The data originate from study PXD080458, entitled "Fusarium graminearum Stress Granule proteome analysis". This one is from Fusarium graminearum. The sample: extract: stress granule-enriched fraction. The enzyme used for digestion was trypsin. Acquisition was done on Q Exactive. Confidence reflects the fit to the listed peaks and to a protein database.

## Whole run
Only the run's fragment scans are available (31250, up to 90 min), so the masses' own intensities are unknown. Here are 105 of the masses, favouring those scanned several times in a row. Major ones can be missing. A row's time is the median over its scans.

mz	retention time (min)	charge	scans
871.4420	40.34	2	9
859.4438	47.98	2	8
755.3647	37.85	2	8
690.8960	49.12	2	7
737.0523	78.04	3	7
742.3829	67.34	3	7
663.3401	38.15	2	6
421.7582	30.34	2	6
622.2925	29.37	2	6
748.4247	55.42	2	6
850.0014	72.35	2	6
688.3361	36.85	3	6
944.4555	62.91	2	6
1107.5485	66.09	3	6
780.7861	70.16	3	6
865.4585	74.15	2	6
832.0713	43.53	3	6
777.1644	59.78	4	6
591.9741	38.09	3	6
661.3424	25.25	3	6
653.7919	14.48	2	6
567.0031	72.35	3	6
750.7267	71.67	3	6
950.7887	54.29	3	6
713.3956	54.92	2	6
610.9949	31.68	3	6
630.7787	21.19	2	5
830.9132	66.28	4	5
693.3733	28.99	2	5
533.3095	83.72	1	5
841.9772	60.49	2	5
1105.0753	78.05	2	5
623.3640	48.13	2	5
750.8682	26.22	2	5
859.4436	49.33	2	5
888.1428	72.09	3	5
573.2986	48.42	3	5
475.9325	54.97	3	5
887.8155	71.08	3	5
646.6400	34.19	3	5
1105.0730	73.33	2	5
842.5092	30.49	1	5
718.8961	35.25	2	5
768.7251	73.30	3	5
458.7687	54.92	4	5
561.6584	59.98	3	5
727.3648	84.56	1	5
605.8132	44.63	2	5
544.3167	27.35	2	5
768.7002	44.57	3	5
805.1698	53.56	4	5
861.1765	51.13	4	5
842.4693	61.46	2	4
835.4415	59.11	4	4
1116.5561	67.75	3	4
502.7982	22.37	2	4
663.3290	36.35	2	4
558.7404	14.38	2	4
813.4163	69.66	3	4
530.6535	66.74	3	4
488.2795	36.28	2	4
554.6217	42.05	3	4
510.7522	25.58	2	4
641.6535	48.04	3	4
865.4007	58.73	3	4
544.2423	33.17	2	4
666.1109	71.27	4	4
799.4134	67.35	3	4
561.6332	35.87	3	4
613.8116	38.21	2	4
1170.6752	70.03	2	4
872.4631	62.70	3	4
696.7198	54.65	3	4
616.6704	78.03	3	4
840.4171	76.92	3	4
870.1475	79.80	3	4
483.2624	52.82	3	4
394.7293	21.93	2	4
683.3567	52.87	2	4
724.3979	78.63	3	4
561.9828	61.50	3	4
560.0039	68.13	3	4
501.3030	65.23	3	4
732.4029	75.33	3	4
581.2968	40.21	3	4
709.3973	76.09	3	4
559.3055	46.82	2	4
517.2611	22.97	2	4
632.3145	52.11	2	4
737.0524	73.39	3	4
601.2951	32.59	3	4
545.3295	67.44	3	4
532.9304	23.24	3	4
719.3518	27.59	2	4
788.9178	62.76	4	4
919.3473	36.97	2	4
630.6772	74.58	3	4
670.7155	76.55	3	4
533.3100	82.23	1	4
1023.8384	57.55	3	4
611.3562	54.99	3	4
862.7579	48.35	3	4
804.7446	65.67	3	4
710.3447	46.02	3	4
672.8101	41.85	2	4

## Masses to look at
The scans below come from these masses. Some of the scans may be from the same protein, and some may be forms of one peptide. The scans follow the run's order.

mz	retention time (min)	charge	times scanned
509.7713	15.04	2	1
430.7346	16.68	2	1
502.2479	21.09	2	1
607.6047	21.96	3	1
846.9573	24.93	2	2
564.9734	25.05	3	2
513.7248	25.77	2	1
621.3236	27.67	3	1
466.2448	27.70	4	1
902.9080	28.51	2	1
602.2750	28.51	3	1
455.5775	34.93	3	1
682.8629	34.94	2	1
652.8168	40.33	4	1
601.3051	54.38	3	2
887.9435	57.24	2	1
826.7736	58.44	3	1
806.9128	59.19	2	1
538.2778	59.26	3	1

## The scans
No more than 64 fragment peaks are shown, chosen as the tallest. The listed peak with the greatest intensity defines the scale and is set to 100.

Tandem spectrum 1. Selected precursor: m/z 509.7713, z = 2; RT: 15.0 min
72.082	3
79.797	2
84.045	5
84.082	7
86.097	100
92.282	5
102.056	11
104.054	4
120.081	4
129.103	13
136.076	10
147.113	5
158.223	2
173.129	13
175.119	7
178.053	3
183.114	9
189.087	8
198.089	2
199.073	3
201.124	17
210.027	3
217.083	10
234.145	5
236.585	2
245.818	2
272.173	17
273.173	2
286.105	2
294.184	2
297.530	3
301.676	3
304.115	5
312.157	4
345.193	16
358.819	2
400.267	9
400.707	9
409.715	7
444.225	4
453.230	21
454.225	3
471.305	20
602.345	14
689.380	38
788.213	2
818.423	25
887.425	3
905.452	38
Potential peptides:
#1 ISESMAKPR [99%]
Fragment matches:
72.082	3	unassigned
79.797	2	unassigned
84.045	5	immonium E-H2O
84.082	7	immonium K-NH3
86.097	100	immonium L/I
92.282	5	unassigned
102.056	11	immonium E
104.054	4	immonium M
120.081	4	unassigned
129.103	13	unassigned
136.076	10	unassigned
147.113	5	unassigned
158.223	2	unassigned
173.129	13	a2
175.119	7	y1
178.053	3	unassigned
183.114	9	b2-H2O
189.087	8	int. SE-CO
198.089	2	unassigned
199.073	3	int. SE-H2O
201.124	17	b2
210.027	3	unassigned
217.083	10	int. SE
234.145	5	unassigned
236.585	2	unassigned
245.818	2	unassigned
272.173	17	y2
273.173	2	unassigned
286.105	2	int. SES-H2O
294.184	2	unassigned
297.530	3	unassigned
301.676	3	y5++
304.115	5	int. SES
312.157	4	b3-H2O
345.193	16	y6++
358.819	2	unassigned
400.267	9	y3
400.707	9	y7-H2O++
409.715	7	y7++
444.225	4	y8-H2O++
453.230	21	y8++
454.225	3	unassigned
471.305	20	y4
602.345	14	y5
689.380	38	y6
788.213	2	unassigned
818.423	25	y7
887.425	3	unassigned
905.452	38	y8

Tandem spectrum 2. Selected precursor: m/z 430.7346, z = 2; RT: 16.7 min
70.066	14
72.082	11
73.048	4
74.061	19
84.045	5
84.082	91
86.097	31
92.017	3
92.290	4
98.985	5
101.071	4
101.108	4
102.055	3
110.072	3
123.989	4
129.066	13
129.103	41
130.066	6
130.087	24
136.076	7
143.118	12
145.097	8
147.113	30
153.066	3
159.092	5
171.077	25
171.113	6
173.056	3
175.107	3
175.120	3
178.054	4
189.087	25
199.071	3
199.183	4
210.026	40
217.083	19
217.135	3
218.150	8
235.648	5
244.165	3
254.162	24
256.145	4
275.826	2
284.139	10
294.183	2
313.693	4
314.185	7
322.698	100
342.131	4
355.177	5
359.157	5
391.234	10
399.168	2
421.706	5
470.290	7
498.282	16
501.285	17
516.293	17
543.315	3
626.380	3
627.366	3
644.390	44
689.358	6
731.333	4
Potential peptides:
#1 TDPRPFK [98%]
Fragment matches:
70.066	14	immonium P
72.082	11	unassigned
73.048	4	unassigned
74.061	19	a1
84.045	5	unassigned
84.082	91	immonium K-NH3
86.097	31	unassigned
92.017	3	unassigned
92.290	4	unassigned
98.985	5	unassigned
101.071	4	unassigned
101.108	4	immonium K
102.055	3	unassigned
110.072	3	unassigned
123.989	4	unassigned
129.066	13	unassigned
129.103	41	y1-H2O
130.066	6	unassigned
130.087	24	y1-NH3
136.076	7	unassigned
143.118	12	unassigned
145.097	8	unassigned
147.113	30	y1
153.066	3	unassigned
159.092	5	unassigned
171.077	25	unassigned
171.113	6	unassigned
173.056	3	unassigned
175.107	3	unassigned
175.120	3	unassigned
178.054	4	unassigned
189.087	25	a2
199.071	3	b2-H2O
199.183	4	unassigned
210.026	40	unassigned
217.083	19	b2
217.135	3	unassigned
218.150	8	unassigned
235.648	5	unassigned
244.165	3	unassigned
254.162	24	unassigned
256.145	4	unassigned
275.826	2	unassigned
284.139	10	unassigned
294.183	2	y2
313.693	4	unassigned
314.185	7	y5-NH3++
322.698	100	y5++
342.131	4	unassigned
355.177	5	unassigned
359.157	5	unassigned
391.234	10	y3
399.168	2	unassigned
421.706	5	unassigned
470.290	7	unassigned
498.282	16	int. PRPF
501.285	17	unassigned
516.293	17	unassigned
543.315	3	unassigned
626.380	3	unassigned
627.366	3	y5-NH3
644.390	44	y5
689.358	6	unassigned
731.333	4	unassigned

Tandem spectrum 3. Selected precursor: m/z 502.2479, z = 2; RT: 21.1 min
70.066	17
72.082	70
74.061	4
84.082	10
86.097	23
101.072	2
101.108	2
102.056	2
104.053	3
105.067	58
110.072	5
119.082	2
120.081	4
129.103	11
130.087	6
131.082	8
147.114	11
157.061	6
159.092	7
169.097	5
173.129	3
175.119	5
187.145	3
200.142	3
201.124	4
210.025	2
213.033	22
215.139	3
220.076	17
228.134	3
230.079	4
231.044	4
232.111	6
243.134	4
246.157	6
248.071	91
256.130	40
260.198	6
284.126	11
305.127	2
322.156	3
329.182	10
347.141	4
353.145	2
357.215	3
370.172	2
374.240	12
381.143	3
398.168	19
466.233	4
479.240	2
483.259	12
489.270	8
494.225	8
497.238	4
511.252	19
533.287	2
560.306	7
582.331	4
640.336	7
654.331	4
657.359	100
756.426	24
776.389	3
Potential peptides:
#1 SC[Carbamidomethyl]VPADNLK [99%]
Fragment matches:
70.066	17	immonium P
72.082	70	immonium V
74.061	4	unassigned
84.082	10	immonium K-NH3
86.097	23	immonium L/I
101.072	2	unassigned
101.108	2	immonium K
102.056	2	unassigned
104.053	3	unassigned
105.067	58	unassigned
110.072	5	unassigned
119.082	2	unassigned
120.081	4	unassigned
129.103	11	y1-H2O
130.087	6	y1-NH3
131.082	8	unassigned
147.114	11	y1
157.061	6	unassigned
159.092	7	unassigned
169.097	5	int. PA
173.129	3	unassigned
175.119	5	unassigned
187.145	3	unassigned
200.142	3	int. NL-CO
201.124	4	unassigned
210.025	2	unassigned
213.033	22	unassigned
215.139	3	unassigned
220.076	17	a2
228.134	3	int. NL
230.079	4	int. DN
231.044	4	unassigned
232.111	6	unassigned
243.134	4	unassigned
246.157	6	unassigned
248.071	91	b2
256.130	40	unassigned
260.198	6	y2
284.126	11	int. PAD
305.127	2	unassigned
322.156	3	unassigned
329.182	10	y6++
347.141	4	b3
353.145	2	unassigned
357.215	3	y3-NH3
370.172	2	unassigned
374.240	12	y3
381.143	3	unassigned
398.168	19	int. PADN
466.233	4	unassigned
479.240	2	unassigned
483.259	12	unassigned
489.270	8	y4
494.225	8	unassigned
497.238	4	unassigned
511.252	19	int. PADNL
533.287	2	unassigned
560.306	7	y5
582.331	4	unassigned
640.336	7	y6-NH3
654.331	4	unassigned
657.359	100	y6
756.426	24	y7
776.389	3	unassigned

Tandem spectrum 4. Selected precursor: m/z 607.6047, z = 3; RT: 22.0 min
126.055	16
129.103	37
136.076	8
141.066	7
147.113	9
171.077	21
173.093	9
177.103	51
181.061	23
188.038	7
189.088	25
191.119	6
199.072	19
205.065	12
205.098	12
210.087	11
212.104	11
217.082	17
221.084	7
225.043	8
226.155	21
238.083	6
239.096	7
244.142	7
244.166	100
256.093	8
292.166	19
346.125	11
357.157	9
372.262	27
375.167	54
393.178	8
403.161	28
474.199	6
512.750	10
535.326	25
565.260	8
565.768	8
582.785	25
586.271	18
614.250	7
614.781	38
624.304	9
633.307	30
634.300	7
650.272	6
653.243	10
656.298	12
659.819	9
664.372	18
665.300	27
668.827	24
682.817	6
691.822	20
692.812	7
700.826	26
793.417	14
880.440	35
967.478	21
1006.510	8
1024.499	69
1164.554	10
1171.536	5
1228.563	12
Potential peptides:
#1 ESGFATGM[Oxidation]GSSEEYKPK [99%]
Fragment matches:
126.055	16	unassigned
129.103	37	y1-H2O
136.076	8	immonium Y
141.066	7	unassigned
147.113	9	y1
171.077	21	unassigned
173.093	9	int. AT
177.103	51	int. GF-CO
181.061	23	unassigned
188.038	7	unassigned
189.088	25	a2
191.119	6	unassigned
199.072	19	b2-H2O
205.065	12	int. GM[Oxidation]
205.098	12	int. GF
210.087	11	unassigned
212.104	11	unassigned
217.082	17	b2
221.084	7	unassigned
225.043	8	unassigned
226.155	21	y2-H2O
238.083	6	unassigned
239.096	7	unassigned
244.142	7	unassigned
244.166	100	y2
256.093	8	b3-H2O
292.166	19	int. YK
346.125	11	int. SEE
357.157	9	unassigned
372.262	27	y3
375.167	54	unassigned
393.178	8	unassigned
403.161	28	b4-H2O
474.199	6	b5-H2O
512.750	10	y9++
535.326	25	y4
565.260	8	unassigned
565.768	8	unassigned
582.785	25	y11-CH4SO++
586.271	18	y10++
614.250	7	unassigned
614.781	38	y11++
624.304	9	unassigned
633.307	30	y12-CH4SO++
634.300	7	unassigned
650.272	6	b7
653.243	10	unassigned
656.298	12	y12-H2O++
659.819	9	unassigned
664.372	18	y5
665.300	27	y12++
668.827	24	y13-CH4SO++
682.817	6	unassigned
691.822	20	y13-H2O++
692.812	7	unassigned
700.826	26	y13++
793.417	14	y6
880.440	35	y7
967.478	21	y8
1006.510	8	unassigned
1024.499	69	y9
1164.554	10	y11-CH4SO
1171.536	5	y10
1228.563	12	y11

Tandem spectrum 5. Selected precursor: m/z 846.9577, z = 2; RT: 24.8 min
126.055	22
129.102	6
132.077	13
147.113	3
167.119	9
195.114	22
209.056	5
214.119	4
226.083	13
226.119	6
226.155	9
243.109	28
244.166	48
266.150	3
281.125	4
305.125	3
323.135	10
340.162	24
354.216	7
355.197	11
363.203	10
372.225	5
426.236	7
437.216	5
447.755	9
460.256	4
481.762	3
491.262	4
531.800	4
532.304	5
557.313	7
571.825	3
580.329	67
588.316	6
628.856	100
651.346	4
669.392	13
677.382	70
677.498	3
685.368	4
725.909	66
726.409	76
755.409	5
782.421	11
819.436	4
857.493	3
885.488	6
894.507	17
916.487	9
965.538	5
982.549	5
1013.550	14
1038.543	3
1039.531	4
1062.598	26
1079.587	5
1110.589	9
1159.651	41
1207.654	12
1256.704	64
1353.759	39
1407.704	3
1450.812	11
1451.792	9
Potential peptides:
#1 NQPPPPPAPQPTVQPK [99%]
Fragment matches:
126.055	22	unassigned
129.102	6	y1-H2O
132.077	13	unassigned
147.113	3	y1
167.119	9	int. PP-CO
195.114	22	int. PP
209.056	5	unassigned
214.119	4	unassigned
226.083	13	b2-NH3
226.119	6	int. QP
226.155	9	y2-H2O
243.109	28	b2
244.166	48	y2
266.150	3	int. PPA
281.125	4	unassigned
305.125	3	unassigned
323.135	10	b3-NH3
340.162	24	b3
354.216	7	y3-H2O
355.197	11	y3-NH3
363.203	10	int. PPPA
372.225	5	y3
426.236	7	int. QPTV
437.216	5	b4
447.755	9	y8++
460.256	4	int. PPPPA
481.762	3	unassigned
491.262	4	int. PPAPQ
531.800	4	y10++
532.304	5	y10++ isotope
557.313	7	int. PPPPPA
571.825	3	unassigned
580.329	67	y11++
588.316	6	int. PPPAPQ
628.856	100	y12++
651.346	4	int. PQPTVQ
669.392	13	y6
677.382	70	y13++
677.498	3	unassigned
685.368	4	unassigned
725.909	66	y14++
726.409	76	y14++ isotope
755.409	5	unassigned
782.421	11	unassigned
819.436	4	unassigned
857.493	3	unassigned
885.488	6	unassigned
894.507	17	y8
916.487	9	unassigned
965.538	5	y9
982.549	5	unassigned
1013.550	14	unassigned
1038.543	3	unassigned
1039.531	4	unassigned
1062.598	26	y10
1079.587	5	unassigned
1110.589	9	unassigned
1159.651	41	y11
1207.654	12	unassigned
1256.704	64	y12
1353.759	39	y13
1407.704	3	unassigned
1450.812	11	y14
1451.792	9	unassigned

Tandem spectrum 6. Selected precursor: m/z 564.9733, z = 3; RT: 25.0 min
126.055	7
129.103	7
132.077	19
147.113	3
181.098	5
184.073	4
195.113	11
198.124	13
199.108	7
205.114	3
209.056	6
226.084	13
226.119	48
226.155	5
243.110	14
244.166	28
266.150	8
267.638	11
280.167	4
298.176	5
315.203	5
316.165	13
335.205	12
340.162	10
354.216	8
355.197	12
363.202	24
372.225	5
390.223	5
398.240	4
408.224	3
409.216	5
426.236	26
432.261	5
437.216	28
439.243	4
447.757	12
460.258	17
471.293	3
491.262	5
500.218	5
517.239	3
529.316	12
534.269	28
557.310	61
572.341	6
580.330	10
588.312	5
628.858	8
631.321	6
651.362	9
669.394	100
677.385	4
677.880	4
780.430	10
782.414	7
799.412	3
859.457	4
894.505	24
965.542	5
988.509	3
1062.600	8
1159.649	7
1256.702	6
Same neutral mass as scan 5, at another charge and at about the same time. The peaks in common include that scan's y8++, y9, y10, y11, y11++, y12, y12++ and y13++.
Potential peptides:
#1 NQPPPPPAPQPTVQPK [99%]
Fragment matches:
126.055	7	unassigned
129.103	7	y1-H2O
132.077	19	unassigned
147.113	3	y1
181.098	5	int. PT-H2O
184.073	4	unassigned
195.113	11	int. PP
198.124	13	int. QP-CO
199.108	7	int. PT
205.114	3	unassigned
209.056	6	unassigned
226.084	13	b2-NH3
226.119	48	int. QP
226.155	5	y2-H2O
243.110	14	b2
244.166	28	y2
266.150	8	int. PPA
267.638	11	unassigned
280.167	4	int. PTV-H2O
298.176	5	int. PTV
315.203	5	unassigned
316.165	13	unassigned
335.205	12	y6++
340.162	10	b3
354.216	8	y3-H2O
355.197	12	y3-NH3
363.202	24	int. PPPA
372.225	5	y3
390.223	5	y7-H2O++
398.240	4	unassigned
408.224	3	unassigned
409.216	5	unassigned
426.236	26	int. QPTV
432.261	5	unassigned
437.216	28	b4
439.243	4	y8-NH3++
447.757	12	y8++
460.258	17	int. PPPPA
471.293	3	y4
491.262	5	int. PPAPQ
500.218	5	unassigned
517.239	3	b5-NH3
529.316	12	unassigned
534.269	28	b5
557.310	61	int. PPPPPA
572.341	6	y5
580.330	10	y11++
588.312	5	int. PPPAPQ
628.858	8	y12++
631.321	6	b6
651.362	9	unassigned
669.394	100	y6
677.385	4	y13++
677.880	4	unassigned
780.430	10	y7-NH3
782.414	7	unassigned
799.412	3	b8
859.457	4	unassigned
894.505	24	y8
965.542	5	y9
988.509	3	unassigned
1062.600	8	y10
1159.649	7	y11
1256.702	6	y12

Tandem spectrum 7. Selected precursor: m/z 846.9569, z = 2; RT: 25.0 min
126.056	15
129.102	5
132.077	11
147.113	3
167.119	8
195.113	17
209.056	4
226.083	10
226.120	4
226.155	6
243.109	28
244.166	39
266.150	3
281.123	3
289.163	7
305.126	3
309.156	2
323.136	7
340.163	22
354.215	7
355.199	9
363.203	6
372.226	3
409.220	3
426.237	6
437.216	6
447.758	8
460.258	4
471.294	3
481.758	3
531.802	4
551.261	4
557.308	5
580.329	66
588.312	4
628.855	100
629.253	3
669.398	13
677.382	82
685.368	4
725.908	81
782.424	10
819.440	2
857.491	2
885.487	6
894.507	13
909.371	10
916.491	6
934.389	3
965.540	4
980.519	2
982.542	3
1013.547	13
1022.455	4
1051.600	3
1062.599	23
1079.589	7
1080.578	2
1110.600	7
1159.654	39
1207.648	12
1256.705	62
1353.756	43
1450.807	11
Same neutral mass as scan 6, in a different charge state and at about the same time. Recurring here: scan 6's y8++, y9, y10, y11, y11++, y12, y12++ and y13++.
Potential peptides:
#1 NQPPPPPAPQPTVQPK [99%]
Fragment matches:
126.056	15	unassigned
129.102	5	y1-H2O
132.077	11	unassigned
147.113	3	y1
167.119	8	int. PP-CO
195.113	17	int. PP
209.056	4	unassigned
226.083	10	b2-NH3
226.120	4	int. QP
226.155	6	y2-H2O
243.109	28	b2
244.166	39	y2
266.150	3	int. PPA
281.123	3	unassigned
289.163	7	unassigned
305.126	3	unassigned
309.156	2	unassigned
323.136	7	b3-NH3
340.163	22	b3
354.215	7	y3-H2O
355.199	9	y3-NH3
363.203	6	int. PPPA
372.226	3	y3
409.220	3	a4
426.237	6	int. QPTV
437.216	6	b4
447.758	8	y8++
460.258	4	int. PPPPA
471.294	3	y4
481.758	3	unassigned
531.802	4	y10++
551.261	4	unassigned
557.308	5	int. PPPPPA
580.329	66	y11++
588.312	4	int. PPPAPQ
628.855	100	y12++
629.253	3	unassigned
669.398	13	y6
677.382	82	y13++
685.368	4	unassigned
725.908	81	y14++
782.424	10	unassigned
819.440	2	unassigned
857.491	2	unassigned
885.487	6	unassigned
894.507	13	y8
909.371	10	unassigned
916.491	6	unassigned
934.389	3	unassigned
965.540	4	y9
980.519	2	unassigned
982.542	3	unassigned
1013.547	13	unassigned
1022.455	4	unassigned
1051.600	3	unassigned
1062.599	23	y10
1079.589	7	unassigned
1080.578	2	unassigned
1110.600	7	unassigned
1159.654	39	y11
1207.648	12	unassigned
1256.705	62	y12
1353.756	43	y13
1450.807	11	y14

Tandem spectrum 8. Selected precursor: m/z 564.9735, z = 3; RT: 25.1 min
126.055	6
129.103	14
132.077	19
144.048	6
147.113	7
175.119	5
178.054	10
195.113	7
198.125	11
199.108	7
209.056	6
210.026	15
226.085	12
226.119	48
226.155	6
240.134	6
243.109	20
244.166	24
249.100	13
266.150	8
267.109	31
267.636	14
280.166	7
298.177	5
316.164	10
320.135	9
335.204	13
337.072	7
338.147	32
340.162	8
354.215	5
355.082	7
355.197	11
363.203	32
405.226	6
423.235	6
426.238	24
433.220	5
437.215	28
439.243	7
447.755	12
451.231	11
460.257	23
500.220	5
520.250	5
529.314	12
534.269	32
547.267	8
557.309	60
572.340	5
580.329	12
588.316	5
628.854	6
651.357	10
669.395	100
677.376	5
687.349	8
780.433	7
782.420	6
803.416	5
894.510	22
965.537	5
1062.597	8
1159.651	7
Same neutral mass as scan 7, in a different charge state and at about the same time. Recurring here: scan 7's y8, y8++, y9, y10, y11, y11++, y12++ and y13++.
Potential peptides:
#1 NQPPPPPAPQPTVQPK [99%]
Fragment matches:
126.055	6	unassigned
129.103	14	y1-H2O
132.077	19	unassigned
144.048	6	unassigned
147.113	7	y1
175.119	5	unassigned
178.054	10	unassigned
195.113	7	unassigned
198.125	11	unassigned
199.108	7	unassigned
209.056	6	unassigned
210.026	15	unassigned
226.085	12	b2-NH3
226.119	48	unassigned
226.155	6	y2-H2O
240.134	6	unassigned
243.109	20	b2
244.166	24	y2
249.100	13	unassigned
266.150	8	int. PPA
267.109	31	unassigned
267.636	14	unassigned
280.166	7	int. PTV-H2O
298.177	5	int. PTV
316.164	10	unassigned
320.135	9	unassigned
335.204	13	y6++
337.072	7	unassigned
338.147	32	unassigned
340.162	8	b3
354.215	5	y3-H2O
355.082	7	unassigned
355.197	11	y3-NH3
363.203	32	int. PPPA
405.226	6	unassigned
423.235	6	unassigned
426.238	24	int. QPTV
433.220	5	unassigned
437.215	28	b4
439.243	7	y8-NH3++
447.755	12	y8++
451.231	11	unassigned
460.257	23	int. PPPPA
500.220	5	unassigned
520.250	5	unassigned
529.314	12	unassigned
534.269	32	b5
547.267	8	unassigned
557.309	60	int. PPPPPA
572.340	5	y5
580.329	12	y11++
588.316	5	int. PPPAPQ
628.854	6	y12++
651.357	10	unassigned
669.395	100	y6
677.376	5	y13++
687.349	8	unassigned
780.433	7	y7-NH3
782.420	6	unassigned
803.416	5	unassigned
894.510	22	y8
965.537	5	y9
1062.597	8	y10
1159.651	7	y11

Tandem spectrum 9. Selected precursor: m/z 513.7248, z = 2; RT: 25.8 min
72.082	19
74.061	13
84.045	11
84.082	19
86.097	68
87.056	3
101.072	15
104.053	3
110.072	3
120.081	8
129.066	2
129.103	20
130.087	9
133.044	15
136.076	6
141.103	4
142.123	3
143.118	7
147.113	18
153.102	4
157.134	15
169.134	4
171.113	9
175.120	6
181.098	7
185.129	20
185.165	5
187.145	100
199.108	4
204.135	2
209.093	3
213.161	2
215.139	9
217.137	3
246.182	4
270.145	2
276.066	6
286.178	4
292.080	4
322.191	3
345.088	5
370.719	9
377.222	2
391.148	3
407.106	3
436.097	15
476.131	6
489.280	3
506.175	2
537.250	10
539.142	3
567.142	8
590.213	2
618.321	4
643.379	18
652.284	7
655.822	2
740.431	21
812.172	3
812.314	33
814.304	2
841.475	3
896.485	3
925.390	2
Potential peptides:
#1 TLC[Carbamidomethyl]DC[Carbamidomethyl]MVK [99%]
Fragment matches:
72.082	19	immonium V
74.061	13	a1
84.045	11	unassigned
84.082	19	immonium K-NH3
86.097	68	immonium L/I
87.056	3	unassigned
101.072	15	unassigned
104.053	3	immonium M
110.072	3	unassigned
120.081	8	unassigned
129.066	2	unassigned
129.103	20	y1-H2O
130.087	9	y1-NH3
133.044	15	immonium C(cam)
136.076	6	unassigned
141.103	4	unassigned
142.123	3	unassigned
143.118	7	unassigned
147.113	18	y1
153.102	4	unassigned
157.134	15	unassigned
169.134	4	unassigned
171.113	9	unassigned
175.120	6	unassigned
181.098	7	unassigned
185.129	20	unassigned
185.165	5	unassigned
187.145	100	a2
199.108	4	unassigned
204.135	2	unassigned
209.093	3	unassigned
213.161	2	unassigned
215.139	9	b2
217.137	3	unassigned
246.182	4	y2
270.145	2	unassigned
276.066	6	int. C[Carbamidomethyl]D
286.178	4	unassigned
292.080	4	int. C[Carbamidomethyl]M
322.191	3	unassigned
345.088	5	unassigned
370.719	9	unassigned
377.222	2	y3
391.148	3	int. C[Carbamidomethyl]MV
407.106	3	int. DC[Carbamidomethyl]M
436.097	15	int. C[Carbamidomethyl]DC[Carbamidomethyl]
476.131	6	unassigned
489.280	3	unassigned
506.175	2	int. DC[Carbamidomethyl]MV
537.250	10	y4
539.142	3	unassigned
567.142	8	unassigned
590.213	2	unassigned
618.321	4	unassigned
643.379	18	unassigned
652.284	7	y5
655.822	2	unassigned
740.431	21	unassigned
812.172	3	unassigned
812.314	33	y6
814.304	2	unassigned
841.475	3	unassigned
896.485	3	unassigned
925.390	2	y7
Probable co-eluting peptide: IATPPANTLK (2+), giving 185.129 b2, 286.178 b3, 643.379 y6, 740.431 y7, 841.475 y8

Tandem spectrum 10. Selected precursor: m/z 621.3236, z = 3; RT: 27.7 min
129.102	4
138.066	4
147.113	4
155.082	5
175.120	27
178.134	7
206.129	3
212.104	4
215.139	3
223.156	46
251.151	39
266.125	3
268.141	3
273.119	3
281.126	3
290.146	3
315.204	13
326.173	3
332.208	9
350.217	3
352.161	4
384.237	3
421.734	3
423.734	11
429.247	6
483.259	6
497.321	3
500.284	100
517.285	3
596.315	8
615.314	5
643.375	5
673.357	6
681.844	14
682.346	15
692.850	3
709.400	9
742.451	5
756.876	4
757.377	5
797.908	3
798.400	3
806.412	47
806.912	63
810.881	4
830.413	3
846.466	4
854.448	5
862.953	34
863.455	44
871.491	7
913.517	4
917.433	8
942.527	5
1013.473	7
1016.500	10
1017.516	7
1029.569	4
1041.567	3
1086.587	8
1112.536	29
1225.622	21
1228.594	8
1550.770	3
Potential peptides:
#1 HLVQRPDVSSQDPLDR [99%]
Fragment matches:
129.102	4	unassigned
138.066	4	unassigned
147.113	4	unassigned
155.082	5	unassigned
175.120	27	y1
178.134	7	unassigned
206.129	3	unassigned
212.104	4	unassigned
215.139	3	unassigned
223.156	46	a2
251.151	39	b2
266.125	3	unassigned
268.141	3	unassigned
273.119	3	y2-NH3
281.126	3	unassigned
290.146	3	y2
315.204	13	unassigned
326.173	3	int. DPL
332.208	9	b3-H2O
350.217	3	b3
352.161	4	unassigned
384.237	3	int. VQR
421.734	3	unassigned
423.734	11	b7++
429.247	6	unassigned
483.259	6	y4-NH3
497.321	3	int. LVQR
500.284	100	y4
517.285	3	unassigned
596.315	8	unassigned
615.314	5	y5
643.375	5	unassigned
673.357	6	unassigned
681.844	14	b12++
682.346	15	b12++ isotope
692.850	3	y12++
709.400	9	unassigned
742.451	5	unassigned
756.876	4	y13++
757.377	5	y13++ isotope
797.908	3	unassigned
798.400	3	unassigned
806.412	47	y14++
806.912	63	y14++ isotope
810.881	4	unassigned
830.413	3	y7
846.466	4	b7
854.448	5	y15-NH3++
862.953	34	y15++
863.455	44	y15++ isotope
871.491	7	unassigned
913.517	4	unassigned
917.433	8	y8
942.527	5	unassigned
1013.473	7	unassigned
1016.500	10	y9
1017.516	7	unassigned
1029.569	4	unassigned
1041.567	3	unassigned
1086.587	8	unassigned
1112.536	29	unassigned
1225.622	21	unassigned
1228.594	8	y11
1550.770	3	unassigned

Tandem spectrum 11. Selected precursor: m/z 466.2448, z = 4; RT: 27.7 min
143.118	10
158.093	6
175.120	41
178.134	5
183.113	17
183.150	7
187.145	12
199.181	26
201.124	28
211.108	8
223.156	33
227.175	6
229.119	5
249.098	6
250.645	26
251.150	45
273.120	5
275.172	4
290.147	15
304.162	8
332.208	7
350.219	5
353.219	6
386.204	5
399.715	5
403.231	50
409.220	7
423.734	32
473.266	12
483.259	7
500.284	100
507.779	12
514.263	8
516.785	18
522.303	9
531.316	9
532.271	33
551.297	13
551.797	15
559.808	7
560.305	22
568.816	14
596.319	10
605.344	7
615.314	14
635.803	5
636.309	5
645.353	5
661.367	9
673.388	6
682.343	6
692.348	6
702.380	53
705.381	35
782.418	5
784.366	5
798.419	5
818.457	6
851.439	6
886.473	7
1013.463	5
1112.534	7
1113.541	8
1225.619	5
The same neutral mass as scan 10, in a different charge state and at about the same time. The peaks in common include that scan's b2, b3, b7++, y1, y2, y4 and y5.
Potential peptides:
#1 HLVQRPDVSSQDPLDR [99%]
Fragment matches:
143.118	10	unassigned
158.093	6	y1-NH3
175.120	41	y1
178.134	5	unassigned
183.113	17	unassigned
183.150	7	unassigned
187.145	12	unassigned
199.181	26	unassigned
201.124	28	int. LD-CO
211.108	8	unassigned
223.156	33	a2
227.175	6	unassigned
229.119	5	int. LD
249.098	6	unassigned
250.645	26	y4++
251.150	45	b2
273.120	5	y2-NH3
275.172	4	unassigned
290.147	15	y2
304.162	8	unassigned
332.208	7	b3-H2O
350.219	5	b3
353.219	6	unassigned
386.204	5	y3-NH3
399.715	5	unassigned
403.231	50	y3
409.220	7	unassigned
423.734	32	b7++
473.266	12	b8++
483.259	7	y4-NH3
500.284	100	y4
507.779	12	b9-H2O++
514.263	8	unassigned
516.785	18	b9++
522.303	9	unassigned
531.316	9	unassigned
532.271	33	unassigned
551.297	13	b10-H2O++
551.797	15	b10-H2O++ isotope
559.808	7	unassigned
560.305	22	b10++
568.816	14	unassigned
596.319	10	unassigned
605.344	7	unassigned
615.314	14	y5
635.803	5	unassigned
636.309	5	unassigned
645.353	5	unassigned
661.367	9	unassigned
673.388	6	unassigned
682.343	6	unassigned
692.348	6	unassigned
702.380	53	unassigned
705.381	35	unassigned
782.418	5	unassigned
784.366	5	unassigned
798.419	5	unassigned
818.457	6	unassigned
851.439	6	unassigned
886.473	7	unassigned
1013.463	5	unassigned
1112.534	7	unassigned
1113.541	8	unassigned
1225.619	5	unassigned

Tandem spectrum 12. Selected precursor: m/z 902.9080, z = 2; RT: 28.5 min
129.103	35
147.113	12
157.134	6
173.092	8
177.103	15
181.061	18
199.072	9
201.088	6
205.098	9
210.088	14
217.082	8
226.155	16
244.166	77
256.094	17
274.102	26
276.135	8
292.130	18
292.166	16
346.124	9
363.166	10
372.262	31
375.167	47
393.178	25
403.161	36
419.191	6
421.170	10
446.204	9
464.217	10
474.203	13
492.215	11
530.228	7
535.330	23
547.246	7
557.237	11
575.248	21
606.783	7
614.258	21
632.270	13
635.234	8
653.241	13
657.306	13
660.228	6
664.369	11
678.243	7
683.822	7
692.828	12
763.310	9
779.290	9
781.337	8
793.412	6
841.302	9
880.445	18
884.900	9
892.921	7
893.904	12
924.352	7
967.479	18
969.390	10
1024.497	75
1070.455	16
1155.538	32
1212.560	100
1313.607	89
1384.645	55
Relative to scan 4, the neutral mass is about 15.99 Da lighter. Recurring here: scan 4's y2, y3, y4, y5, y6, y7, y8 and y9. Moved by the same mass, divided by the ion's charge: that scan's y10 to 1155.538, y11 to 1212.560, y11++ to 606.783, y12++ to 657.306, y13++ to 692.828.
Potential peptides:
#1 ESGFATGMGSSEEYKPK [99%]
Fragment matches:
129.103	35	y1-H2O
147.113	12	y1
157.134	6	unassigned
173.092	8	int. AT
177.103	15	int. GF-CO
181.061	18	unassigned
199.072	9	b2-H2O
201.088	6	unassigned
205.098	9	int. GF
210.088	14	unassigned
217.082	8	b2
226.155	16	y2-H2O
244.166	77	y2
256.094	17	b3-H2O
274.102	26	b3
276.135	8	int. GFA
292.130	18	int. SGF
292.166	16	int. YK
346.124	9	int. SEE
363.166	10	int. SGFA
372.262	31	y3
375.167	47	unassigned
393.178	25	a4
403.161	36	b4-H2O
419.191	6	unassigned
421.170	10	b4
446.204	9	unassigned
464.217	10	a5
474.203	13	b5-H2O
492.215	11	b5
530.228	7	unassigned
535.330	23	y4
547.246	7	unassigned
557.237	11	unassigned
575.248	21	b6-H2O
606.783	7	y11++
614.258	21	unassigned
632.270	13	b7-H2O
635.234	8	unassigned
653.241	13	unassigned
657.306	13	y12++
660.228	6	unassigned
664.369	11	y5
678.243	7	unassigned
683.822	7	y13-H2O++
692.828	12	y13++
763.310	9	b8-H2O
779.290	9	unassigned
781.337	8	b15++
793.412	6	y6
841.302	9	unassigned
880.445	18	y7
884.900	9	unassigned
892.921	7	unassigned
893.904	12	parent-H2O++
924.352	7	unassigned
967.479	18	y8
969.390	10	unassigned
1024.497	75	y9
1070.455	16	unassigned
1155.538	32	y10
1212.560	100	y11
1313.607	89	y12
1384.645	55	y13

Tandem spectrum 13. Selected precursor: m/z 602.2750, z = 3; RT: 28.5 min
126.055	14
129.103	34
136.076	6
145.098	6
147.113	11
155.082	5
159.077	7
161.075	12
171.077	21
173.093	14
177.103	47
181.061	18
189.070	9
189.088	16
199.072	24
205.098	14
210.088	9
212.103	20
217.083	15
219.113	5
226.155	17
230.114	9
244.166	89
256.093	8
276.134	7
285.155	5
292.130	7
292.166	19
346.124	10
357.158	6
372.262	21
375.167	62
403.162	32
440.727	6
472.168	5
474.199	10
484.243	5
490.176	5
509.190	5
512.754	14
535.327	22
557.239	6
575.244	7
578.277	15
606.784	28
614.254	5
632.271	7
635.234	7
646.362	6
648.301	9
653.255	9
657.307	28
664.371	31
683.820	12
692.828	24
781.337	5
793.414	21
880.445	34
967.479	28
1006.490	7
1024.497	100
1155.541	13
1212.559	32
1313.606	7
Same neutral mass as scan 12, in a different charge state and at about the same time. Recurring here: that scan's y8, y9, y10, y11, y11++, y12, y12++ and y13++.
Potential peptides:
#1 ESGFATGMGSSEEYKPK [99%]
Fragment matches:
126.055	14	unassigned
129.103	34	y1-H2O
136.076	6	immonium Y
145.098	6	int. AT-CO
147.113	11	y1
155.082	5	int. AT-H2O
159.077	7	int. TG
161.075	12	int. GM-CO
171.077	21	unassigned
173.093	14	int. AT
177.103	47	int. GF-CO
181.061	18	unassigned
189.070	9	int. GM
189.088	16	a2
199.072	24	b2-H2O
205.098	14	int. GF
210.088	9	unassigned
212.103	20	int. ATG-H2O
217.083	15	b2
219.113	5	int. FA
226.155	17	y2-H2O
230.114	9	int. ATG
244.166	89	y2
256.093	8	b3-H2O
276.134	7	int. GFA
285.155	5	unassigned
292.130	7	int. SGF
292.166	19	int. YK
346.124	10	int. SEE
357.158	6	unassigned
372.262	21	y3
375.167	62	unassigned
403.162	32	b4-H2O
440.727	6	y7++
472.168	5	unassigned
474.199	10	b5-H2O
484.243	5	y8++
490.176	5	unassigned
509.190	5	int. SEEY
512.754	14	y9++
535.327	22	y4
557.239	6	unassigned
575.244	7	b6-H2O
578.277	15	y10++
606.784	28	y11++
614.254	5	unassigned
632.271	7	b7-H2O
635.234	7	unassigned
646.362	6	y5-H2O
648.301	9	y12-H2O++
653.255	9	unassigned
657.307	28	y12++
664.371	31	y5
683.820	12	y13-H2O++
692.828	24	y13++
781.337	5	b15++
793.414	21	y6
880.445	34	y7
967.479	28	y8
1006.490	7	y9-H2O
1024.497	100	y9
1155.541	13	y10
1212.559	32	y11
1313.606	7	y12

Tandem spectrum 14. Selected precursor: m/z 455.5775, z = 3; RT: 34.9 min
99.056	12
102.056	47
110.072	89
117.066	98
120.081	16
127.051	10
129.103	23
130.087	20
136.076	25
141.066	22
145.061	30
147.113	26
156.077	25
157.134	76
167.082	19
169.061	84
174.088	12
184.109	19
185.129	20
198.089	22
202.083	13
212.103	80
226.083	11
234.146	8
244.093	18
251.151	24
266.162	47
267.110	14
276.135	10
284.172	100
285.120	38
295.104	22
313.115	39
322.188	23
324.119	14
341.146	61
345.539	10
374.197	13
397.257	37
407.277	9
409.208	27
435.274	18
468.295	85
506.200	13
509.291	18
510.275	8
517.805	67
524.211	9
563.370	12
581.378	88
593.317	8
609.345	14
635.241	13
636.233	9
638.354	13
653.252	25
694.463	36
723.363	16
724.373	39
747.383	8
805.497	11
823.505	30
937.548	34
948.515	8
Potential peptides:
#1 EGGSPNELLALHK [99%]
Fragment matches:
99.056	12	unassigned
102.056	47	a1
110.072	89	immonium H
117.066	98	int. GS-CO
120.081	16	unassigned
127.051	10	int. GS-H2O
129.103	23	y1-H2O
130.087	20	y1-NH3
136.076	25	unassigned
141.066	22	unassigned
145.061	30	int. GS
147.113	26	y1
156.077	25	unassigned
157.134	76	int. LA-CO
167.082	19	unassigned
169.061	84	b2-H2O
174.088	12	unassigned
184.109	19	int. PN-CO
185.129	20	int. LA
198.089	22	unassigned
202.083	13	int. GGS
212.103	80	int. PN
226.083	11	b3-H2O
234.146	8	unassigned
244.093	18	b3
251.151	24	int. LH
266.162	47	y2-H2O
267.110	14	unassigned
276.135	10	unassigned
284.172	100	y2
285.120	38	unassigned
295.104	22	unassigned
313.115	39	b4-H2O
322.188	23	int. ALH
324.119	14	unassigned
341.146	61	int. PNE
345.539	10	unassigned
374.197	13	unassigned
397.257	37	y3
407.277	9	unassigned
409.208	27	unassigned
435.274	18	int. LALH
468.295	85	y4
506.200	13	unassigned
509.291	18	y9-NH3++
510.275	8	unassigned
517.805	67	y9++
524.211	9	b6-H2O
563.370	12	unassigned
581.378	88	y5
593.317	8	unassigned
609.345	14	unassigned
635.241	13	unassigned
636.233	9	unassigned
638.354	13	int. PNELLA
653.252	25	b7-H2O
694.463	36	y6
723.363	16	unassigned
724.373	39	unassigned
747.383	8	unassigned
805.497	11	y7-H2O
823.505	30	y7
937.548	34	y8
948.515	8	unassigned

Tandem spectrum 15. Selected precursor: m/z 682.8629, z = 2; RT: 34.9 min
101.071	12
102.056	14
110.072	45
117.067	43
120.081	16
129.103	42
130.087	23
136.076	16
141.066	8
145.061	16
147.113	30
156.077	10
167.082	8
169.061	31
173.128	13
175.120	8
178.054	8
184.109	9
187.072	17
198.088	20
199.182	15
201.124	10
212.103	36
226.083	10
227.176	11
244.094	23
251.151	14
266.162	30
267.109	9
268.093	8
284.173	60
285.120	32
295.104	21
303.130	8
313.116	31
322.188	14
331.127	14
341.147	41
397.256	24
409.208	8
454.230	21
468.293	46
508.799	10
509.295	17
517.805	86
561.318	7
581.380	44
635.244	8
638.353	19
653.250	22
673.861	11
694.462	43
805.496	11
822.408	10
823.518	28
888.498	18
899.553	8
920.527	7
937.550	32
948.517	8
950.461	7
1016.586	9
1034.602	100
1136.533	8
Same neutral mass as scan 14, at another charge and at about the same time. Recurring here: scan 14's y1, y2, y3, y4, y5, y6, y8 and y9++.
Potential peptides:
#1 EGGSPNELLALHK [99%]
Fragment matches:
101.071	12	unassigned
102.056	14	a1
110.072	45	immonium H
117.067	43	int. GS-CO
120.081	16	unassigned
129.103	42	y1-H2O
130.087	23	y1-NH3
136.076	16	unassigned
141.066	8	unassigned
145.061	16	int. GS
147.113	30	y1
156.077	10	unassigned
167.082	8	unassigned
169.061	31	b2-H2O
173.128	13	unassigned
175.120	8	unassigned
178.054	8	unassigned
184.109	9	int. PN-CO
187.072	17	b2
198.088	20	unassigned
199.182	15	int. LL-CO
201.124	10	unassigned
212.103	36	int. PN
226.083	10	b3-H2O
227.176	11	int. LL
244.094	23	b3
251.151	14	int. LH
266.162	30	y2-H2O
267.109	9	unassigned
268.093	8	unassigned
284.173	60	y2
285.120	32	unassigned
295.104	21	unassigned
303.130	8	a4
313.116	31	b4-H2O
322.188	14	int. ALH
331.127	14	b4
341.147	41	int. PNE
397.256	24	y3
409.208	8	unassigned
454.230	21	int. PNEL
468.293	46	y4
508.799	10	y9-H2O++
509.295	17	y9-NH3++
517.805	86	y9++
561.318	7	y10++
581.380	44	y5
635.244	8	unassigned
638.353	19	int. PNELLA
653.250	22	b7-H2O
673.861	11	parent-H2O++
694.462	43	y6
805.496	11	y7-H2O
822.408	10	unassigned
823.518	28	unassigned
888.498	18	unassigned
899.553	8	unassigned
920.527	7	y8-NH3
937.550	32	y8
948.517	8	unassigned
950.461	7	b10-H2O
1016.586	9	y9-H2O
1034.602	100	y9
1136.533	8	unassigned

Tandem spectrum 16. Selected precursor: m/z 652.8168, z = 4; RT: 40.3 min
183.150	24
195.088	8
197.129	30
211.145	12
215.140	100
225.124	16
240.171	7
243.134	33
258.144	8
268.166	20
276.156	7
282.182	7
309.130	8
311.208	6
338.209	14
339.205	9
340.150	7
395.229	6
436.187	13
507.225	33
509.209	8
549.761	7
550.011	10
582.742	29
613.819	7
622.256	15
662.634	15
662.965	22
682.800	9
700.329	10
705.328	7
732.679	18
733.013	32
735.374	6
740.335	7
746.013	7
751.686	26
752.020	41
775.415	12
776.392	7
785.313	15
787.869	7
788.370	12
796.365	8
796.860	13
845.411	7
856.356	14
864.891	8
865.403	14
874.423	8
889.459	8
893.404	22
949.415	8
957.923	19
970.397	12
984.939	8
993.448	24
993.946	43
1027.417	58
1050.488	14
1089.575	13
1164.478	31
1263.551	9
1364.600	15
Potential peptides:
#1 ELLGPLAEGHNITVHGNAYDAC[Carbamidomethyl]EK [99%]
Fragment matches:
183.150	24	int. PL-CO
195.088	8	int. GH
197.129	30	unassigned
211.145	12	int. PL
215.140	100	a2
225.124	16	b2-H2O
240.171	7	unassigned
243.134	33	b2
258.144	8	y2-H2O
268.166	20	int. LGP
276.156	7	y2
282.182	7	int. PLA
309.130	8	int. GHN
311.208	6	unassigned
338.209	14	b3-H2O
339.205	9	int. GPLA
340.150	7	unassigned
395.229	6	b4-H2O
436.187	13	y3
507.225	33	y4
509.209	8	unassigned
549.761	7	unassigned
550.011	10	unassigned
582.742	29	y10++
613.819	7	unassigned
622.256	15	y5
662.634	15	y18+++
662.965	22	y18+++ isotope
682.800	9	y12++
700.329	10	y19+++
705.328	7	unassigned
732.679	18	y20+++
733.013	32	y20+++ isotope
735.374	6	unassigned
740.335	7	unassigned
746.013	7	unassigned
751.686	26	y21+++
752.020	41	y21+++ isotope
775.415	12	unassigned
776.392	7	unassigned
785.313	15	y6
787.869	7	unassigned
788.370	12	unassigned
796.365	8	y14++
796.860	13	y14++ isotope
845.411	7	unassigned
856.356	14	y7
864.891	8	y15++
865.403	14	unassigned
874.423	8	unassigned
889.459	8	unassigned
893.404	22	y16++
949.415	8	y17-NH3++
957.923	19	y17++
970.397	12	y8
984.939	8	y18-NH3++
993.448	24	y18++
993.946	43	y18++ isotope
1027.417	58	y9
1050.488	14	unassigned
1089.575	13	unassigned
1164.478	31	y10
1263.551	9	y11
1364.600	15	y12

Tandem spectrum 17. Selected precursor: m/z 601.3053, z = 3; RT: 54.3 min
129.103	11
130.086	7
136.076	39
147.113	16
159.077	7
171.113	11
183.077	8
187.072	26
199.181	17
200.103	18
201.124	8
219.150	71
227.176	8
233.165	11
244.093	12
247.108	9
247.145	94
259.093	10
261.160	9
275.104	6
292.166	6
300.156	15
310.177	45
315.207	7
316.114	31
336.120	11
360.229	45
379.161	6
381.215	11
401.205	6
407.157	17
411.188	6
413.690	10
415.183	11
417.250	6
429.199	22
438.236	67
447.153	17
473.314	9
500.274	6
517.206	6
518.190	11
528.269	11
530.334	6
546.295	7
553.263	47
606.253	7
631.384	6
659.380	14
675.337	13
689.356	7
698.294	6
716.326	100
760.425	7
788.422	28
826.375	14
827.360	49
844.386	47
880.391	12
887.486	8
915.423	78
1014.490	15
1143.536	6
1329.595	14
Potential peptides: no confident match

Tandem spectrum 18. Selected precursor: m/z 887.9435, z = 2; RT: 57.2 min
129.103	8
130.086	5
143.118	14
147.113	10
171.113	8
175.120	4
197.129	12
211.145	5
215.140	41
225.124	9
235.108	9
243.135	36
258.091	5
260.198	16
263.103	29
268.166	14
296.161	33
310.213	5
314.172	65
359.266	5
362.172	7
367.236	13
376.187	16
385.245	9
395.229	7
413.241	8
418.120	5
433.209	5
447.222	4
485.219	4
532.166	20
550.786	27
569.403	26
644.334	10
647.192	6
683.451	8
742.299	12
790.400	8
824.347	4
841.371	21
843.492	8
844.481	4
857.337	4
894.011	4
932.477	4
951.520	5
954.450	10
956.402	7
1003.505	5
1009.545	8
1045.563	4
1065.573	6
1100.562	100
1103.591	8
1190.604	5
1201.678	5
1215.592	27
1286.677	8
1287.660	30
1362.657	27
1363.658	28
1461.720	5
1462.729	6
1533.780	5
Potential peptides:
#1 EIAVFDPC[Carbamidomethyl]C[Carbamidomethyl]NPLVIK [99%]
Fragment matches:
129.103	8	y1-H2O
130.086	5	y1-NH3
143.118	14	int. AV-CO
147.113	10	y1
171.113	8	int. AV
175.120	4	unassigned
197.129	12	unassigned
211.145	5	int. PL
215.140	41	a2
225.124	9	b2-H2O
235.108	9	int. FD-CO
243.135	36	b2
258.091	5	int. PC[Carbamidomethyl]
260.198	16	y2
263.103	29	int. FD
268.166	14	unassigned
296.161	33	b3-H2O
310.213	5	int. PLV
314.172	65	b3
359.266	5	y3
362.172	7	int. VFD
367.236	13	unassigned
376.187	16	unassigned
385.245	9	a4
395.229	7	b4-H2O
413.241	8	b4
418.120	5	int. PC[Carbamidomethyl]C[Carbamidomethyl]
433.209	5	int. AVFD
447.222	4	unassigned
485.219	4	int. C[Carbamidomethyl]NPL
532.166	20	int. PC[Carbamidomethyl]C[Carbamidomethyl]N
550.786	27	y9++
569.403	26	y5
644.334	10	unassigned
647.192	6	unassigned
683.451	8	y6
742.299	12	int. PC[Carbamidomethyl]C[Carbamidomethyl]NPL
790.400	8	unassigned
824.347	4	unassigned
841.371	21	unassigned
843.492	8	unassigned
844.481	4	unassigned
857.337	4	unassigned
894.011	4	unassigned
932.477	4	unassigned
951.520	5	unassigned
954.450	10	unassigned
956.402	7	unassigned
1003.505	5	y8
1009.545	8	unassigned
1045.563	4	unassigned
1065.573	6	unassigned
1100.562	100	y9
1103.591	8	unassigned
1190.604	5	unassigned
1201.678	5	unassigned
1215.592	27	y10
1286.677	8	unassigned
1287.660	30	unassigned
1362.657	27	y11
1363.658	28	y11 isotope
1461.720	5	y12
1462.729	6	y12 isotope
1533.780	5	unassigned

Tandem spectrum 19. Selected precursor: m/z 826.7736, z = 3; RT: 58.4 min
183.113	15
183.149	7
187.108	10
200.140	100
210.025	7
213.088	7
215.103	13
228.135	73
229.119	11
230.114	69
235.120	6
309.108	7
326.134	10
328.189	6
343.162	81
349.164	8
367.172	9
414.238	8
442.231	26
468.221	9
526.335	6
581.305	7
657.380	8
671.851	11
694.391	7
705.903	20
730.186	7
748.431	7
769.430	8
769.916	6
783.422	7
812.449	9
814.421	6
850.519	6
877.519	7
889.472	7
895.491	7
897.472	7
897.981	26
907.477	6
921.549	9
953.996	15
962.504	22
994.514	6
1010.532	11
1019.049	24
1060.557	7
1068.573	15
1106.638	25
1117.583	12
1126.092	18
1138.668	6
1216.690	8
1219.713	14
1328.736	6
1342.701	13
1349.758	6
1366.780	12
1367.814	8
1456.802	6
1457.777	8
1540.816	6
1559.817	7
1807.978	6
Potential peptides: no reliable match

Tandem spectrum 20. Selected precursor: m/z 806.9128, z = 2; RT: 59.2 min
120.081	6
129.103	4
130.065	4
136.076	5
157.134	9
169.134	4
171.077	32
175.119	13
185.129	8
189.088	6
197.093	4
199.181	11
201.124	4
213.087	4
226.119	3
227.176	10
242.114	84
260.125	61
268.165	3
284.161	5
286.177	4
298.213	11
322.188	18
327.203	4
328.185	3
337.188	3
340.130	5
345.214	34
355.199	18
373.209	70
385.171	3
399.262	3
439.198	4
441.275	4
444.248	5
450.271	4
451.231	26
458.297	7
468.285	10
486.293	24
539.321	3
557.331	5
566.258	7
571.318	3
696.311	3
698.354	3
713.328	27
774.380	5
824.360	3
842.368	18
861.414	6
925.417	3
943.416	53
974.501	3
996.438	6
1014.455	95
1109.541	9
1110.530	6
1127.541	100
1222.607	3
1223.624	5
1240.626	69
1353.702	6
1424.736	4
Potential peptides:
#1 STAIIIATEFDEFR [99%]
Fragment matches:
120.081	6	immonium F
129.103	4	unassigned
130.065	4	unassigned
136.076	5	unassigned
157.134	9	int. AI-CO
169.134	4	unassigned
171.077	32	b2-H2O
175.119	13	y1
185.129	8	int. AI
189.088	6	b2
197.093	4	unassigned
199.181	11	int. II-CO
201.124	4	unassigned
213.087	4	unassigned
226.119	3	unassigned
227.176	10	int. II
242.114	84	b3-H2O
260.125	61	b3
268.165	3	int. TAI-H2O
284.161	5	unassigned
286.177	4	int. TAI
298.213	11	int. AII
322.188	18	y2
327.203	4	unassigned
328.185	3	unassigned
337.188	3	unassigned
340.130	5	unassigned
345.214	34	a4
355.199	18	b4-H2O
373.209	70	b4
385.171	3	unassigned
399.262	3	int. TAII
439.198	4	unassigned
441.275	4	unassigned
444.248	5	unassigned
450.271	4	unassigned
451.231	26	y3
458.297	7	a5
468.285	10	b5-H2O
486.293	24	b5
539.321	3	unassigned
557.331	5	unassigned
566.258	7	y4
571.318	3	unassigned
696.311	3	unassigned
698.354	3	unassigned
713.328	27	y5
774.380	5	unassigned
824.360	3	y6-H2O
842.368	18	y6
861.414	6	unassigned
925.417	3	unassigned
943.416	53	y7
974.501	3	unassigned
996.438	6	y8-H2O
1014.455	95	y8
1109.541	9	unassigned
1110.530	6	unassigned
1127.541	100	y9
1222.607	3	y10-H2O
1223.624	5	unassigned
1240.626	69	y10
1353.702	6	y11
1424.736	4	y12

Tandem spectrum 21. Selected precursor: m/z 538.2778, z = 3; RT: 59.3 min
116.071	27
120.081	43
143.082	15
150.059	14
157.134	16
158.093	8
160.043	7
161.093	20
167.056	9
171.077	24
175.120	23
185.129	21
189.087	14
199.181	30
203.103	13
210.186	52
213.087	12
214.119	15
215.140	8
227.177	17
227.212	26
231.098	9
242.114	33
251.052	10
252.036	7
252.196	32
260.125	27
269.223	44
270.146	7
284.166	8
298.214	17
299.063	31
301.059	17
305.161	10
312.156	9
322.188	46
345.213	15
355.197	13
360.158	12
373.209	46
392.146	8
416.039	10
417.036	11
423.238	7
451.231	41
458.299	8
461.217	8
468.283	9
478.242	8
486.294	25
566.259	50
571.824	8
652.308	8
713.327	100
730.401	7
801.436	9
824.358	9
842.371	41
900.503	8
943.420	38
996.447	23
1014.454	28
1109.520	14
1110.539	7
Same neutral mass as scan 20, in a different charge state and at about the same time. Recurring here: that scan's y1, y2, y3, y4, y5, y6, y7 and y8.
Potential peptides:
#1 STAIIIATEFDEFR [99%]
Fragment matches:
116.071	27	unassigned
120.081	43	immonium F
143.082	15	unassigned
150.059	14	unassigned
157.134	16	int. AI-CO
158.093	8	y1-NH3
160.043	7	unassigned
161.093	20	a2
167.056	9	unassigned
171.077	24	b2-H2O
175.120	23	y1
185.129	21	int. AI
189.087	14	b2
199.181	30	int. II-CO
203.103	13	int. TE-CO
210.186	52	unassigned
213.087	12	int. TE-H2O
214.119	15	unassigned
215.140	8	unassigned
227.177	17	int. II
227.212	26	unassigned
231.098	9	int. TE
242.114	33	b3-H2O
251.052	10	unassigned
252.036	7	unassigned
252.196	32	unassigned
260.125	27	b3
269.223	44	unassigned
270.146	7	unassigned
284.166	8	unassigned
298.214	17	int. AII
299.063	31	unassigned
301.059	17	unassigned
305.161	10	y2-NH3
312.156	9	unassigned
322.188	46	y2
345.213	15	a4
355.197	13	b4-H2O
360.158	12	unassigned
373.209	46	b4
392.146	8	int. EFD
416.039	10	unassigned
417.036	11	unassigned
423.238	7	unassigned
451.231	41	y3
458.299	8	a5
461.217	8	unassigned
468.283	9	b5-H2O
478.242	8	unassigned
486.294	25	b5
566.259	50	y4
571.824	8	unassigned
652.308	8	unassigned
713.327	100	y5
730.401	7	unassigned
801.436	9	unassigned
824.358	9	y6-H2O
842.371	41	y6
900.503	8	b9
943.420	38	y7
996.447	23	y8-H2O
1014.454	28	y8
1109.520	14	y9-H2O
1110.539	7	unassigned

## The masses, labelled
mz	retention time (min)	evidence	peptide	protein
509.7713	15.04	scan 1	ISESMAKPR	UDP-glucose 6-dehydrogenase (A0A2H3GBE5)
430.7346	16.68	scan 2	TDPRPFK	UDP-glucose 6-dehydrogenase (A0A2H3GBE5)
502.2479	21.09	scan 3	SC[Carbamidomethyl]VPADNLK	1,3-beta-glucanosyltransferase (A0A2H3H898)
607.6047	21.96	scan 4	ESGFATGM[Oxidation]GSSEEYKPK	UDP-glucose 6-dehydrogenase (A0A2H3GBE5)
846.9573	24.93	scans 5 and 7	NQPPPPPAPQPTVQPK	UDP-glucose 6-dehydrogenase (A0A2H3GBE5)
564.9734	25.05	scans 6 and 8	NQPPPPPAPQPTVQPK	UDP-glucose 6-dehydrogenase (A0A2H3GBE5)
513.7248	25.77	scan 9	TLC[Carbamidomethyl]DC[Carbamidomethyl]MVK	1,3-beta-glucanosyltransferase (A0A2H3H898)
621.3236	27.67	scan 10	HLVQRPDVSSQDPLDR	UDP-glucose 6-dehydrogenase (A0A2H3GBE5)
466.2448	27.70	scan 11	HLVQRPDVSSQDPLDR	UDP-glucose 6-dehydrogenase (A0A2H3GBE5)
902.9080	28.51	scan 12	ESGFATGMGSSEEYKPK	UDP-glucose 6-dehydrogenase (A0A2H3GBE5)
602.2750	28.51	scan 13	ESGFATGMGSSEEYKPK	UDP-glucose 6-dehydrogenase (A0A2H3GBE5)
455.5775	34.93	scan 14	EGGSPNELLALHK	UDP-glucose 6-dehydrogenase (A0A2H3GBE5)
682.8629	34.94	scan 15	EGGSPNELLALHK	UDP-glucose 6-dehydrogenase (A0A2H3GBE5)
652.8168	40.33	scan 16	ELLGPLAEGHNITVHGNAYDAC[Carbamidomethyl]EK	UDP-glucose 6-dehydrogenase (A0A2H3GBE5)
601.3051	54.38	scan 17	unassigned	-
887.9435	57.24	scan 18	EIAVFDPC[Carbamidomethyl]C[Carbamidomethyl]NPLVIK	UDP-glucose 6-dehydrogenase (A0A2H3GBE5)
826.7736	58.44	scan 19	unassigned	-
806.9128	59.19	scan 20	STAIIIATEFDEFR	UDP-glucose 6-dehydrogenase (A0A2H3GBE5)
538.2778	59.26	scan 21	STAIIIATEFDEFR	UDP-glucose 6-dehydrogenase (A0A2H3GBE5)

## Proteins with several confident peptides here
- Scans 1, 2, 4, 5, 6, 7, 8, 10, 11, 12, 13, 14, 15, 16, 18, 20 and 21: 9 peptides of UDP-glucose 6-dehydrogenase (FUG_LOCUS72710, A0A2H3GBE5, Gibberella zeae). These scans cover residues 403-417, 422-475, 485-520, 542-558 and 566-574 of its 604 residues.
- Scans 3 and 9: 2 peptides of 1,3-beta-glucanosyltransferase (FUG_LOCUS511847, A0A2H3H898, Gibberella zeae). These scans cover residues 370-377 and 380-388 of its 541 residues.